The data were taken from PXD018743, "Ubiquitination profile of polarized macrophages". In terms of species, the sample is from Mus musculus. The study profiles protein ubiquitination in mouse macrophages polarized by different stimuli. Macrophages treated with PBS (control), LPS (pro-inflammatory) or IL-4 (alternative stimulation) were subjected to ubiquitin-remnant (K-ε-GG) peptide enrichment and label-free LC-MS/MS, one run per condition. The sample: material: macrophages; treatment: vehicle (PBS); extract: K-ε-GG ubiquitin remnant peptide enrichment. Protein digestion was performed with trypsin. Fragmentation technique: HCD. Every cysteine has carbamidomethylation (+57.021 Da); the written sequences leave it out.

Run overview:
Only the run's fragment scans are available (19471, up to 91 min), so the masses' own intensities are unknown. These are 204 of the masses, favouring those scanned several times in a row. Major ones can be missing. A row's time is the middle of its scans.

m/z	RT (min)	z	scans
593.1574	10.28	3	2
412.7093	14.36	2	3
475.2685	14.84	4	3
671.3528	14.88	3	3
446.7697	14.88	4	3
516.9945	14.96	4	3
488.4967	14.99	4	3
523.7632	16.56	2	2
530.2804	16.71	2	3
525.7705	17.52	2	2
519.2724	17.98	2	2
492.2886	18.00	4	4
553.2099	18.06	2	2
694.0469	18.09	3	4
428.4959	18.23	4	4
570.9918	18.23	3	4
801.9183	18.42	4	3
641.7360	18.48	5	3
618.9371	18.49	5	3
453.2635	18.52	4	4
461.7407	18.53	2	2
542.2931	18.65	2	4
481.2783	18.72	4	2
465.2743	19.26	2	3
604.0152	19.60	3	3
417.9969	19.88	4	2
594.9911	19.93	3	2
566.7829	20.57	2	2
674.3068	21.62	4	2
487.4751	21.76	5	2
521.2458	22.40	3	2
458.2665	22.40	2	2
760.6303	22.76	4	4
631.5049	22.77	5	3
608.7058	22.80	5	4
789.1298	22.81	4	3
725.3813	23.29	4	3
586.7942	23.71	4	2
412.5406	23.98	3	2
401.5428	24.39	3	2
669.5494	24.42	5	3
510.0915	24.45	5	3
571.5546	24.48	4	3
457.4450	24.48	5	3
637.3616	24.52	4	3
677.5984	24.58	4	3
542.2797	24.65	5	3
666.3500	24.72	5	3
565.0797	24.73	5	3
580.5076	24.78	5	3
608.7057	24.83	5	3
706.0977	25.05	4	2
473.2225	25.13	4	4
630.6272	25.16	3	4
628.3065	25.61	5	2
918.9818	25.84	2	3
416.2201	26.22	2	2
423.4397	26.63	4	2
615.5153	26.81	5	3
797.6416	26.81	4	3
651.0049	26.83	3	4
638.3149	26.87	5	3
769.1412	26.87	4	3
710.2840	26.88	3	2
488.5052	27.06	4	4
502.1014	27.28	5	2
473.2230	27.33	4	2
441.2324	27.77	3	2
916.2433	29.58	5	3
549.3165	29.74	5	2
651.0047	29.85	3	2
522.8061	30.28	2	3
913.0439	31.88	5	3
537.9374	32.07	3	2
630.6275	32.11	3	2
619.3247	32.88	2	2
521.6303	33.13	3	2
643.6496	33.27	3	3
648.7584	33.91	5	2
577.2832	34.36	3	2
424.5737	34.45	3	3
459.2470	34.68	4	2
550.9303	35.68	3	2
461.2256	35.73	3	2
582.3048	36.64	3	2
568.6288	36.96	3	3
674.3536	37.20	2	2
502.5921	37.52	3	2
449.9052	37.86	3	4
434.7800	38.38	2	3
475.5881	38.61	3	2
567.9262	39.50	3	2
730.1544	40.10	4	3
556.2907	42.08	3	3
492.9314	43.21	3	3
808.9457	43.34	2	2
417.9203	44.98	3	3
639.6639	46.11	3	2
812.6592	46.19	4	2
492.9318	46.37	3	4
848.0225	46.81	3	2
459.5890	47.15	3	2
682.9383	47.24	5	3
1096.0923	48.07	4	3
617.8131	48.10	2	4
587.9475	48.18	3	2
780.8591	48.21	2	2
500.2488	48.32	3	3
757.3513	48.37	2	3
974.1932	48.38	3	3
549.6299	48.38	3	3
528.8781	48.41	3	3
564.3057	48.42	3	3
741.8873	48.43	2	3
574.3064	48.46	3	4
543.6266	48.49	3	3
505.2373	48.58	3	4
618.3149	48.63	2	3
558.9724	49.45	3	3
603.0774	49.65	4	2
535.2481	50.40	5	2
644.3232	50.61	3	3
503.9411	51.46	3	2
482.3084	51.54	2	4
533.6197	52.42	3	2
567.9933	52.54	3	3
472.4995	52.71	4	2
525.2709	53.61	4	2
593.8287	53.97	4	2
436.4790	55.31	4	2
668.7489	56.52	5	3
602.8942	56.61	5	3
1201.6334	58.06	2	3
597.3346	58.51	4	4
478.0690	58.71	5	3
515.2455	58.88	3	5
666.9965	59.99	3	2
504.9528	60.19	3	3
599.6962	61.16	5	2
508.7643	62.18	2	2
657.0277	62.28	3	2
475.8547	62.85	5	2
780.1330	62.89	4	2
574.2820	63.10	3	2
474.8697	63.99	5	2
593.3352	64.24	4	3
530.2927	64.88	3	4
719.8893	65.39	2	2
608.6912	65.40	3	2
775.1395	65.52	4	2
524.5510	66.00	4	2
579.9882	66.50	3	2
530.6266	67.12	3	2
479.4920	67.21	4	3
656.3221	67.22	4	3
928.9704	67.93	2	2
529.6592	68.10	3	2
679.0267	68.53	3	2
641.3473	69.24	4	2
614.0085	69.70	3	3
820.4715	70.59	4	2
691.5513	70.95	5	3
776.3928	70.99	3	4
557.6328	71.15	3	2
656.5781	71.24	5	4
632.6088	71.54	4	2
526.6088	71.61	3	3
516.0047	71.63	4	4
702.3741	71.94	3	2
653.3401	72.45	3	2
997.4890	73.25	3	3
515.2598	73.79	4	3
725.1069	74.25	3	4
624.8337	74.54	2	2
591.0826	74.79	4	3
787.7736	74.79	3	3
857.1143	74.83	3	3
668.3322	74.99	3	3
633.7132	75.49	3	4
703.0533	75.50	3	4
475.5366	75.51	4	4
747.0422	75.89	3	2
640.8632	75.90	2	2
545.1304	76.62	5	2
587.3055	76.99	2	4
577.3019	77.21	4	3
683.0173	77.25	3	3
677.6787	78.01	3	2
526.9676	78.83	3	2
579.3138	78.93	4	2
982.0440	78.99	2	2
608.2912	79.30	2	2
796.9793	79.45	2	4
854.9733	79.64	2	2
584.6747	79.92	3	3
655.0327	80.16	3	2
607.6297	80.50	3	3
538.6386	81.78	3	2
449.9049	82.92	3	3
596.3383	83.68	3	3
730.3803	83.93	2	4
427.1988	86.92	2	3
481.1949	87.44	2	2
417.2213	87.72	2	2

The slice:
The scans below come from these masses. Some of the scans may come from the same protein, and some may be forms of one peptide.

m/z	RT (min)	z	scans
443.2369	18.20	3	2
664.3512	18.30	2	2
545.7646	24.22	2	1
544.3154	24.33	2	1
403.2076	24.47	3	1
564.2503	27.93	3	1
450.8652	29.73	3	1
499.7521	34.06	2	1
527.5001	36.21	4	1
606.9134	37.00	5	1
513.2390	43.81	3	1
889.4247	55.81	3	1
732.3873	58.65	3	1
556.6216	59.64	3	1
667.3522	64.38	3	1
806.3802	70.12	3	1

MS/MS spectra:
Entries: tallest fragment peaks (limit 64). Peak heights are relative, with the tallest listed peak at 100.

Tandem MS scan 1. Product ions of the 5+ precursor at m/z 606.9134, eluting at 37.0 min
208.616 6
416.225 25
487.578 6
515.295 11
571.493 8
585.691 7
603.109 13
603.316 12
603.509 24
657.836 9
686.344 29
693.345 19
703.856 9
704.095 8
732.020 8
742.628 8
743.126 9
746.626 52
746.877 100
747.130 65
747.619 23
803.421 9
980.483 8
Marked peaks: no assignments
Sequence: unknown

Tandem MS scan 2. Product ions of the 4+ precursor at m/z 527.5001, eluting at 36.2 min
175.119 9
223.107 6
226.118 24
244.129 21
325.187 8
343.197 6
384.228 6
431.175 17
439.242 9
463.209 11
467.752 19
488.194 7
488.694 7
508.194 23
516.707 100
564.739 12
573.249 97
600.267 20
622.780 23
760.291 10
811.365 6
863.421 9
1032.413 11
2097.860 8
Marked peaks: 516.71 (y(8)++) | 573.25 (y(9)++) | 226.12 (b(2)-H2O) | 508.19 (y(8)-NH3++) | 622.78 (y(10)++) | 244.13 (b(2)) | 600.27 (y(4)) | 431.18 (y(6)++) | 564.74 (y(9)-NH3++) | 1032.41 (y(8)) | 463.21 (y(3)) | 760.29 (y(5)) | 175.12 (y(1)) | 863.42 (b(6)) | 325.19 (b(3)-H2O) | 488.69 (y(7)++ M+1) | 488.19 (y(7)++) | 343.20 (b(3))
Sequence: DKVYDK[GG]VLGNTCHQCR, probability 99%

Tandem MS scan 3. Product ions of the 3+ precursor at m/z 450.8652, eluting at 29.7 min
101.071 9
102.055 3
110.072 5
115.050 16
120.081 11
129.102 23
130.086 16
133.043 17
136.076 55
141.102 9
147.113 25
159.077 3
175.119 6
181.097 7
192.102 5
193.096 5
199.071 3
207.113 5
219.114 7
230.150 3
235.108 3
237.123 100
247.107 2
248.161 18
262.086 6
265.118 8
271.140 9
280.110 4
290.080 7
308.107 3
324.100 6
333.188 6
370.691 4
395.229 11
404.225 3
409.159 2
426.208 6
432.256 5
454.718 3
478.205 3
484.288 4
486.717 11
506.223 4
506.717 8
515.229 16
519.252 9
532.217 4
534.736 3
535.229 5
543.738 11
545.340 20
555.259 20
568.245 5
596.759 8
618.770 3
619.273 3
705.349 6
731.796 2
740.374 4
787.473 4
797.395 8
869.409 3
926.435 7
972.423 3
Marked peaks: 237.12 (a(2)) | 136.08 (imm. Y) | 147.11 (y(1)) | 129.10 (y(1)-H2O) | 555.26 (y(4)) | 248.16 (y(2)) | 133.04 (imm. C(cam)) | 130.09 (y(1)-NH3) | 543.74 (y(7)++) | 120.08 (imm. F) | 395.23 (y(3)) | 797.40 (y(5)) | 265.12 (b(2)) | 290.08 (int. CE) | 926.44 (y(6)) | 262.09 (int. CE-CO) | 324.10 (int. YC) | 535.23 (y(7)-NH3++) | 532.22 (int. CEK[GG]) | 280.11 (int. CF-CO) | 230.15 (y(2)-H2O) | 454.72 (y(6)-H2O++) | 102.06 (imm. E) | 534.74 (y(7)-H2O++) | 308.11 (int. CF) | 247.11 (b(2)-H2O)
Sequence: TYCEK[GG]CFTK, probability 99%

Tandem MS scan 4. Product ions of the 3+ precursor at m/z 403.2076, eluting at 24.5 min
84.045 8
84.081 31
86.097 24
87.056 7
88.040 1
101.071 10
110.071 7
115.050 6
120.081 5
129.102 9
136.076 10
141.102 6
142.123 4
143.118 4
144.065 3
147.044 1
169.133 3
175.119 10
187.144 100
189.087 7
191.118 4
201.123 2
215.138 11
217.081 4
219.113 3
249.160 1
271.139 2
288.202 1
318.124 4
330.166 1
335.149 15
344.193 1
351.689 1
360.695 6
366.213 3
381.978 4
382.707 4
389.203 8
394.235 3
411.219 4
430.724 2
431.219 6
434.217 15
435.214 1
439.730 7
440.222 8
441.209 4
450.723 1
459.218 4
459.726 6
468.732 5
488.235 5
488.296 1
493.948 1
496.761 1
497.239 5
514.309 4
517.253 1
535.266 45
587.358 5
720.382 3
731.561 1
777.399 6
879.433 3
Marked peaks: 187.14 (a(2)) | 535.27 (y(4)) | 86.10 (imm. L/I) | 434.22 (y(3)) | 335.15 (y(2)) | 215.14 (b(2)) | 175.12 (y(1)) | 389.20 (y(5)++) | 439.73 (y(6)++) | 189.09 (int. DT-CO) | 777.40 (y(5)) | 431.22 (b(4)) | 497.24 (y(7)++) | 488.24 (y(7)-H2O++) | 217.08 (int. DT) | 441.21 (int. DTK[GG]-H2O) | 459.22 (int. DTK[GG]) | 318.12 (y(2)-NH3) | 201.12 (int. TV) | 430.72 (y(6)-H2O++) | 88.04 (imm. D) | 517.25 (b(8)++) | 344.19 (int. TK[GG]) | 330.17 (b(3))
Sequence: TIDTK[GG]TVCR, probability 99%

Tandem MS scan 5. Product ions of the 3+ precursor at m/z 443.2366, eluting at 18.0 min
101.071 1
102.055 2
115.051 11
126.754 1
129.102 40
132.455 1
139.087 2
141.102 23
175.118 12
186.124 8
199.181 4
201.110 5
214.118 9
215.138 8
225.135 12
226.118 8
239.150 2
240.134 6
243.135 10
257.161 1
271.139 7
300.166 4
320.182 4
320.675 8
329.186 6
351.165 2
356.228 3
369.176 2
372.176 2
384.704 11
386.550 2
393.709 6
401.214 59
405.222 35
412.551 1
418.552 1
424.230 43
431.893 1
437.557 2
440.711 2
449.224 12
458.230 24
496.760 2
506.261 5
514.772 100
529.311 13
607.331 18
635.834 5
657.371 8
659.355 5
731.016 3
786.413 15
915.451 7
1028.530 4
Marked peaks: 514.77 (y(8)++) | 401.21 (y(3)) | 424.23 (y(9)+++) | 458.23 (y(7)++) | 786.41 (y(6)) | 529.31 (y(4)) | 449.22 (y(7)-H2O++) | 175.12 (y(1)) | 384.70 (y(6)-H2O++) | 243.14 (int. LE) | 320.68 (y(5)-NH3++) | 657.37 (y(5)) | 215.14 (int. LE-CO) | 915.45 (y(7)) | 393.71 (y(6)++) | 329.19 (y(5)++) | 506.26 (y(8)-NH3++) | 635.83 (y(9)++) | 201.11 (y(3)++) | 320.18 (y(5)-H2O++) | 300.17 (b(2)) | 1028.53 (y(8)) | 356.23 (int. K[GG]L) | 102.06 (imm. E) | 372.18 (int. LEE) | 437.56 (precursor-NH3+++) | 101.07 (imm. Q) | 257.16 (int. QK)
Sequence: GK[GG]LEEQKPER, probability 99%

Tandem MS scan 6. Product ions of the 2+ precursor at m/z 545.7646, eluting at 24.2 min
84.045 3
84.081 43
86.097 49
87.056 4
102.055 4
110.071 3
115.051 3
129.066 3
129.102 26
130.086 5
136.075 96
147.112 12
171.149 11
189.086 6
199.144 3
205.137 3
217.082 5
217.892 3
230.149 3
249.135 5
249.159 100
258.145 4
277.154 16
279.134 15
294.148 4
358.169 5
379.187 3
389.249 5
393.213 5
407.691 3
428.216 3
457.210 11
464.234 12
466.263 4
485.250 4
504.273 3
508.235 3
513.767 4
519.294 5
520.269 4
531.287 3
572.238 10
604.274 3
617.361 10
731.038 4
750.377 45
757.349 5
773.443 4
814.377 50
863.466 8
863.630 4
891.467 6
Marked peaks: 249.16 (a(2)) | 136.08 (imm. Y) | 814.38 (y(5)) | 86.10 (imm. L/I) | 750.38 (y(5)-CH4SO) | 84.08 (imm. K-NH3) | 129.10 (y(1)-H2O) | 277.15 (b(2)) | 147.11 (y(1)) | 464.23 (y(6)++) | 457.21 (y(3)) | 572.24 (y(4)) | 863.47 (y(6)-CH4SO) | 393.21 (y(3)-CH4SO) | 130.09 (y(1)-NH3) | 519.29 (b(3)) | 358.17 (int. K[GG]D) | 294.15 (y(2)) | 513.77 (precursor-CH4SO++) | 230.15 (y(2)-CH4SO) | 407.69 (y(5)++)
Sequence: YIK[GG]DYM[Oxidation]K, probability 99%

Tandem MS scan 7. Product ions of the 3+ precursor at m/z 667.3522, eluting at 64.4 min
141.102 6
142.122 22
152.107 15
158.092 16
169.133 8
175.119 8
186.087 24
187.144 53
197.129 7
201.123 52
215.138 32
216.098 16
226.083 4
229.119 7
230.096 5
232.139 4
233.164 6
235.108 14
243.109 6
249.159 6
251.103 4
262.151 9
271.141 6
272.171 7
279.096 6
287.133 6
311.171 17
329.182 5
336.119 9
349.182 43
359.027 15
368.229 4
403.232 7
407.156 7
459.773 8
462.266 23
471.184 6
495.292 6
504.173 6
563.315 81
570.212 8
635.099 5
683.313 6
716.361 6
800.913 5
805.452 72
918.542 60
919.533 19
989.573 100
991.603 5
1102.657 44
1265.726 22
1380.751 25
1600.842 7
Marked peaks: 989.57 (y(8)) | 563.32 (y(5)) | 805.45 (y(6)) | 918.54 (y(7)) | 187.14 (a(2)) | 201.12 (int. LS) | 1102.66 (y(9)) | 349.18 (y(3)) | 215.14 (b(2)) | 1380.75 (y(11)) | 186.09 (int. NA) | 462.27 (y(4)) | 1265.73 (y(10)) | 311.17 (b(3)-H2O) | 216.10 (int. TN) | 158.09 (y(1)-NH3) | 336.12 (int. GYD) | 262.15 (y(2)) | 175.12 (y(1)) | 459.77 (y(7)++) | 1600.84 (y(13)) | 407.16 (int. AGYD) | 403.23 (y(6)++) | 197.13 (b(2)-H2O) | 287.13 (int. TNA) | 243.11 (int. NAG) | 279.10 (int. YD) | 495.29 (y(8)++) | 800.91 (y(13)++) | 329.18 (b(3)) | 251.10 (int. YD-CO)
Sequence: LTNAGYDYLALK[GG]TLSSR, probability 99%

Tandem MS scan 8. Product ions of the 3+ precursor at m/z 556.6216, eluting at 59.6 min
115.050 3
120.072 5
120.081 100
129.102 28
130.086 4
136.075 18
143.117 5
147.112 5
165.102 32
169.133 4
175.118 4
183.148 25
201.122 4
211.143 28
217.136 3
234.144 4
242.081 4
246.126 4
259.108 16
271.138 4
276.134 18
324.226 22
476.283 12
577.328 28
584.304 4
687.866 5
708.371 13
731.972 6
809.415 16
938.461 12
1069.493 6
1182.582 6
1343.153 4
Marked peaks: 120.08 (imm. F) | 129.10 (y(1)-H2O) | 211.14 (int. PL) | 577.33 (y(4)) | 183.15 (int. PL-CO) | 324.23 (int. PLL) | 276.13 (b(2)) | 259.11 (b(2)-NH3) | 809.42 (y(6)) | 708.37 (y(5)) | 476.28 (y(3)) | 938.46 (y(7)) | 1069.49 (y(8)) | 1182.58 (y(9)) | 147.11 (y(1)) | 687.87 (y(11)-H2O++) | 234.14 (y(2)) | 130.09 (y(1)-NH3)
Sequence: FQPLLMETMTK[GG]SK, probability 99%

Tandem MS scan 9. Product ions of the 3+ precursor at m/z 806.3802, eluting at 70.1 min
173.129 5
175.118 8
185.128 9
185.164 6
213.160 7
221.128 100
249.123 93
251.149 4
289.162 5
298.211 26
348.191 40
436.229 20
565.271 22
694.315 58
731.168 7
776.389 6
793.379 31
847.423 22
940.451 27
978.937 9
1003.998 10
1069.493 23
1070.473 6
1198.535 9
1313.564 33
Marked peaks: 221.13 (a(2)) | 249.12 (b(2)) | 694.32 (y(5)) | 348.19 (b(3)) | 1313.56 (y(10)) | 793.38 (y(6)) | 940.45 (y(7)) | 1069.49 (y(8)) | 565.27 (y(4)) | 436.23 (y(3)) | 978.94 (y(15)++) | 185.13 (int. LA) | 1198.54 (y(9)) | 175.12 (y(1)) | 213.16 (int. VL) | 185.16 (int. VL-CO) | 289.16 (y(2))
Sequence: TFVLADTNK[GG]DEEFVEEFNR, probability 99%

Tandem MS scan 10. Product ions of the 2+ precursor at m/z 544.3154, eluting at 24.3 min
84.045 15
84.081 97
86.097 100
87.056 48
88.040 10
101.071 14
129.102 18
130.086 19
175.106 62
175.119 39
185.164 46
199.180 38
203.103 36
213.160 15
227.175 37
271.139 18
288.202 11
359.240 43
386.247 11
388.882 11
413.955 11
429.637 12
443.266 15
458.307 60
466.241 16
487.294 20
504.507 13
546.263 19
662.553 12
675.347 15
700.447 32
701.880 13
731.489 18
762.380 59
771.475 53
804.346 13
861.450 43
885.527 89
Marked peaks: 86.10 (imm. L/I) | 885.53 (y(7)) | 175.11 (a(2)) | 458.31 (y(4)) | 771.48 (y(6)) | 87.06 (imm. N) | 359.24 (y(3)) | 175.12 (y(1)) | 203.10 (b(2)) | 700.45 (y(5)) | 443.27 (y(7)++) | 386.25 (y(6)++) | 288.20 (y(2))
Sequence: TTNAK[GG]VALR, probability 99%

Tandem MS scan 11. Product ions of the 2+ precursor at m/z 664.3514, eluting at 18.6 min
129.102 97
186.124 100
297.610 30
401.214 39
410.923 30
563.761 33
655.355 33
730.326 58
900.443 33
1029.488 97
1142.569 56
Marked peaks: 186.12 (b(2)) | 1029.49 (y(7)) | 1142.57 (y(8)) | 401.21 (y(3)) | 655.36 (precursor-H2O++) | 900.44 (y(6))
Sequence: GKLEEQK[GG]PER, probability 90%

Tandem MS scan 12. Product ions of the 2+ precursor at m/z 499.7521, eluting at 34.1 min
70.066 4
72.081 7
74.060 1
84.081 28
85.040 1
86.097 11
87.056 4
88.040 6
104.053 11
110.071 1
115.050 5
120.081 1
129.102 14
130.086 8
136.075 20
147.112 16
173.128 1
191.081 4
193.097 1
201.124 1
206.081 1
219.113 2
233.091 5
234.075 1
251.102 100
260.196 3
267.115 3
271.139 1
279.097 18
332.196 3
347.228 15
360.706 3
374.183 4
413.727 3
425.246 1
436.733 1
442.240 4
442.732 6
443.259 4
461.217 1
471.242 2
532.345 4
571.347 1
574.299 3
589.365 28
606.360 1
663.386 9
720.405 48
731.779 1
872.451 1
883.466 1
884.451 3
Marked peaks: 251.10 (a(2)) | 720.41 (y(5)) | 84.08 (imm. K-NH3) | 589.37 (y(4)) | 136.08 (imm. Y) | 279.10 (b(2)) | 147.11 (y(1)) | 347.23 (y(3)) | 129.10 (y(1)-H2O) | 86.10 (imm. L/I) | 104.05 (imm. M) | 130.09 (y(1)-NH3) | 88.04 (a(1)) | 442.24 (y(6)++) | 443.26 (int. K[GG]SL) | 374.18 (int. MK[GG]) | 260.20 (y(2)) | 574.30 (int. MK[GG]SL) | 360.71 (y(5)++) | 461.22 (int. MK[GG]S) | 883.47 (y(6)) | 173.13 (int. SL-CO) | 201.12 (int. SL) | 425.25 (int. K[GG]SL-H2O)
Sequence: DYMK[GG]SLK, probability 99%

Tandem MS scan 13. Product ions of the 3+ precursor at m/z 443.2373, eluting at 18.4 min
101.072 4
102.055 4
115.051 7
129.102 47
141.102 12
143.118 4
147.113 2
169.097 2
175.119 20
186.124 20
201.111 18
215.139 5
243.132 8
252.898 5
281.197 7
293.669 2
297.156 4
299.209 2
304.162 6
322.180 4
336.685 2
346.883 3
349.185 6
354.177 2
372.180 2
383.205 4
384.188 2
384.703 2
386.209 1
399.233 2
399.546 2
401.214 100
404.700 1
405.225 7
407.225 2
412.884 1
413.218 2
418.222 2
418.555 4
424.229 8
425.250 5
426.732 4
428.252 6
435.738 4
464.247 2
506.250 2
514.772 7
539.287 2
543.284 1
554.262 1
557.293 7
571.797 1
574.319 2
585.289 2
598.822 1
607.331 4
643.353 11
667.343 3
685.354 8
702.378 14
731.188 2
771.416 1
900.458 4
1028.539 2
Same neutral mass as scan 11, at another charge and at about the same time. The peaks in common include scan 11's b(2), y(3) and y(6).
Marked peaks: 401.21 (y(3)) | 186.12 (b(2)) | 175.12 (y(1)) | 201.11 (y(3)++) | 141.10 (b(3)-H2O++) | 643.35 (y(4)) | 424.23 (y(9)+++) | 685.35 (b(6)) | 281.20 (b(3)-H2O) | 557.29 (b(5)) | 304.16 (y(2)) | 428.25 (b(4)) | 322.18 (y(4)++) | 101.07 (imm. Q) | 102.06 (imm. E) | 383.21 (y(3)-H2O) | 900.46 (y(6)) | 667.34 (b(6)-H2O) | 169.10 (b(2)-NH3) | 372.18 (int. LEE) | 299.21 (b(3)) | 506.25 (y(7)-H2O++) | 464.25 (b(7)++) | 384.19 (y(3)-NH3) | 539.29 (b(5)-H2O) | 571.80 (y(8)++) | 771.42 (y(5)) | 386.21 (y(5)++)
Sequence: GKLEEQK[GG]PER, probability 99%

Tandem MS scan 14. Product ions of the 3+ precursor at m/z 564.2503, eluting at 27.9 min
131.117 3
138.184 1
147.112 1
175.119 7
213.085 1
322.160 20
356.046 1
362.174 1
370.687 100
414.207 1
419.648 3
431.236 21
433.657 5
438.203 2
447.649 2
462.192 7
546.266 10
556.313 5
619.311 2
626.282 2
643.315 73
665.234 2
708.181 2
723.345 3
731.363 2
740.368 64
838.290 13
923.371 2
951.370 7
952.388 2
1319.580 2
Marked peaks: 370.69 (y(6)++) | 643.32 (y(5)) | 740.37 (y(6)) | 322.16 (y(5)++) | 175.12 (y(1)) | 951.37 (b(8)) | 723.35 (y(6)-NH3) | 923.37 (a(8)) | 626.28 (y(5)-NH3) | 362.17 (y(6)-NH3++) | 213.09 (int. PD)
Sequence: MNGYCLPDPFFSSR, probability 60%

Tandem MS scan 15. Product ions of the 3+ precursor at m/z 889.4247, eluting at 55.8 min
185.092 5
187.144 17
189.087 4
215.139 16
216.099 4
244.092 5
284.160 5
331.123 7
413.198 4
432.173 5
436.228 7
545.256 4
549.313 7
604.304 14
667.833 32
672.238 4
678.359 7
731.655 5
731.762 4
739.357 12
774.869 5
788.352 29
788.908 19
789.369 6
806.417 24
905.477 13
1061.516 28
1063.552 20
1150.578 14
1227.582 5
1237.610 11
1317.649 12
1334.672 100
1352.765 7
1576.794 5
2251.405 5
Marked peaks: 1334.67 (y(12)) | 667.83 (y(12)++) | 788.35 (int. PDEGFK[GG]) | 1061.52 (y(18)++) | 806.42 (y(6)) | 1063.55 (y(9)) | 788.91 (y(13)++) | 187.14 (a(2)) | 215.14 (b(2)) | 1150.58 (y(10)) | 905.48 (y(7)) | 1317.65 (y(12)-NH3) | 1237.61 (y(11)) | 331.12 (int. SEN) | 436.23 (y(3)) | 549.31 (y(4)) | 678.36 (y(5)) | 1576.79 (y(13)) | 284.16 (b(3)-H2O) | 244.09 (int. EN) | 185.09 (int. PS) | 432.17 (int. TSEN) | 413.20 (b(4)-H2O) | 545.26 (b(5)) | 189.09 (int. TS) | 216.10 (int. EN-CO)
Sequence: ITSENPDEGFK[GG]PSSGTVQELNFR, probability 99%

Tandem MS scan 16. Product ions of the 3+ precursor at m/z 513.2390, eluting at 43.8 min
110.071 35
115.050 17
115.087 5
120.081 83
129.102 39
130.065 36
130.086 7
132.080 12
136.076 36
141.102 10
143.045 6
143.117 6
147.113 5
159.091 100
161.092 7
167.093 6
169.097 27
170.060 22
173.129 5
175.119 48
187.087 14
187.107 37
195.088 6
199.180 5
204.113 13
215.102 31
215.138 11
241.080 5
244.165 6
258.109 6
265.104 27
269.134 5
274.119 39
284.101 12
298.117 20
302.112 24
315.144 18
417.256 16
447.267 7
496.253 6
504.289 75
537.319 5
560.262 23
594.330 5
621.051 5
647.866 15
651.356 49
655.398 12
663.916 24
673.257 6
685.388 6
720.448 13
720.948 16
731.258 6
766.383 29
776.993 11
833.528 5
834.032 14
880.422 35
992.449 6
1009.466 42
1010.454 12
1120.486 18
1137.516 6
Marked peaks: 159.09 (imm. W) | 120.08 (imm. F) | 504.29 (y(3)) | 651.36 (y(4)) | 175.12 (y(1)) | 1009.47 (y(7)) | 274.12 (int. DW-CO) | 187.11 (a(2)) | 880.42 (y(6)) | 215.10 (b(2)) | 766.38 (y(5)) | 302.11 (int. DW) | 560.26 (y(8)-H2O++) | 315.14 (int. WQ) | 1120.49 (y(8)-NH3) | 417.26 (y(2)) | 1137.52 (y(8)) | 258.11 (int. QE) | 992.45 (y(7)-NH3)
Sequence: VDWQENDFSK[GG]R, probability 99%

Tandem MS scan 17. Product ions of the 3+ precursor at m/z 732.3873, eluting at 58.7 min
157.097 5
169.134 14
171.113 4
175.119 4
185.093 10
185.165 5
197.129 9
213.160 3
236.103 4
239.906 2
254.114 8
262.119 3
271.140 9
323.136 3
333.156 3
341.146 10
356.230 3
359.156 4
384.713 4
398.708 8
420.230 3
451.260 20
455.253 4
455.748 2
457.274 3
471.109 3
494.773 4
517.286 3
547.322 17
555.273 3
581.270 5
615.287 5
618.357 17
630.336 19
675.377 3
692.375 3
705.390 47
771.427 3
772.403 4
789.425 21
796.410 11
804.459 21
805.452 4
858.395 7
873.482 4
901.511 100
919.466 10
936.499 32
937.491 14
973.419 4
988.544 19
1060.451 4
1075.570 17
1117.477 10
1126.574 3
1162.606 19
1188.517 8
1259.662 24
Marked peaks: 901.51 (y(9)) | 705.39 (y(7)) | 936.50 (b(7)) | 1259.66 (y(13)) | 789.43 (b(6)) | 804.46 (y(8)) | 451.26 (y(9)++) | 988.54 (y(10)) | 1162.61 (y(12)) | 630.34 (y(13)++) | 1075.57 (y(11)) | 547.32 (y(5)) | 618.36 (y(6)) | 169.13 (int. PV-CO) | 796.41 (y(16)++) | 919.47 (b(7)-NH3) | 185.09 (int. PS) | 197.13 (int. PV) | 157.10 (int. PS-CO) | 359.16 (int. PSSS) | 175.12 (y(1)) | 772.40 (b(6)-NH3) | 494.77 (y(10)++) | 356.23 (b(2)) | 675.38 (b(5)) | 333.16 (int. FAN) | 262.12 (int. NF) | 457.27 (b(3))
Sequence: LK[GG]TFANFPSSSPVSASTLAR, probability 99%

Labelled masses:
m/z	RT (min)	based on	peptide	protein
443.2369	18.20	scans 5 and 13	GK[GG]LEEQKPER	Tpt1
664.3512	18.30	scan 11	GKLEEQK[GG]PER	Tpt1
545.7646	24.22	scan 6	YIK[GG]DYM[Oxidation]K	Tpt1
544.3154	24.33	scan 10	TTNAK[GG]VALR	Acaca
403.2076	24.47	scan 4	TIDTK[GG]TVCR	Cdca7l
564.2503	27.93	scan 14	MNGYCLPDPFFSSR (uncertain)	Acaca, if the peptide is right
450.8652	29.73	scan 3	TYCEK[GG]CFTK	Lpxn
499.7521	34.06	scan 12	DYMK[GG]SLK	Tpt1
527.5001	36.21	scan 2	DKVYDK[GG]VLGNTCHQCR	Cdca7l
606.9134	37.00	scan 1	no label	-
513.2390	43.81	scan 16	VDWQENDFSK[GG]R	Acaca
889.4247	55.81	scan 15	ITSENPDEGFK[GG]PSSGTVQELNFR	Acaca (or a close relative)
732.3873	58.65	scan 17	LK[GG]TFANFPSSSPVSASTLAR	Xiap
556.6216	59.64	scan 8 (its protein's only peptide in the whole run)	FQPLLMETMTK[GG]SK	Selenon (rests on one peptide)
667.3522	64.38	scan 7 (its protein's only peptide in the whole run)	LTNAGYDYLALK[GG]TLSSR	Riok2 (rests on one peptide)
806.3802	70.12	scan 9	TFVLADTNK[GG]DEEFVEEFNR	Xiap

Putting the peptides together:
- Scans 2 and 4: 2 peptides of Cell division cycle-associated 7-like protein (Cdca7l, Q922M5). These scans cover residues 330-345 and 348-356 of its 438 residues.
- Scans 5, 6, 11, 12 and 13: 3 peptides of Translationally-controlled tumor protein (Tpt1, P63028). These scans cover residues 91-110 of its 172 residues.
- Scans 9 and 17: 2 peptides of E3 ubiquitin-protein ligase XIAP (Xiap, Q60989). These scans cover residues 11-49 of its 496 residues.
- Scans 10, 15 and 16: 3 peptides of Acetyl-CoA carboxylase 1 (Acaca, Q5SWU9). These scans cover residues 266-276, 509-531 and 1071-1079 of its 2345 residues. 1 of the peptides could also come from a close relative. Scan 14 may belong here too.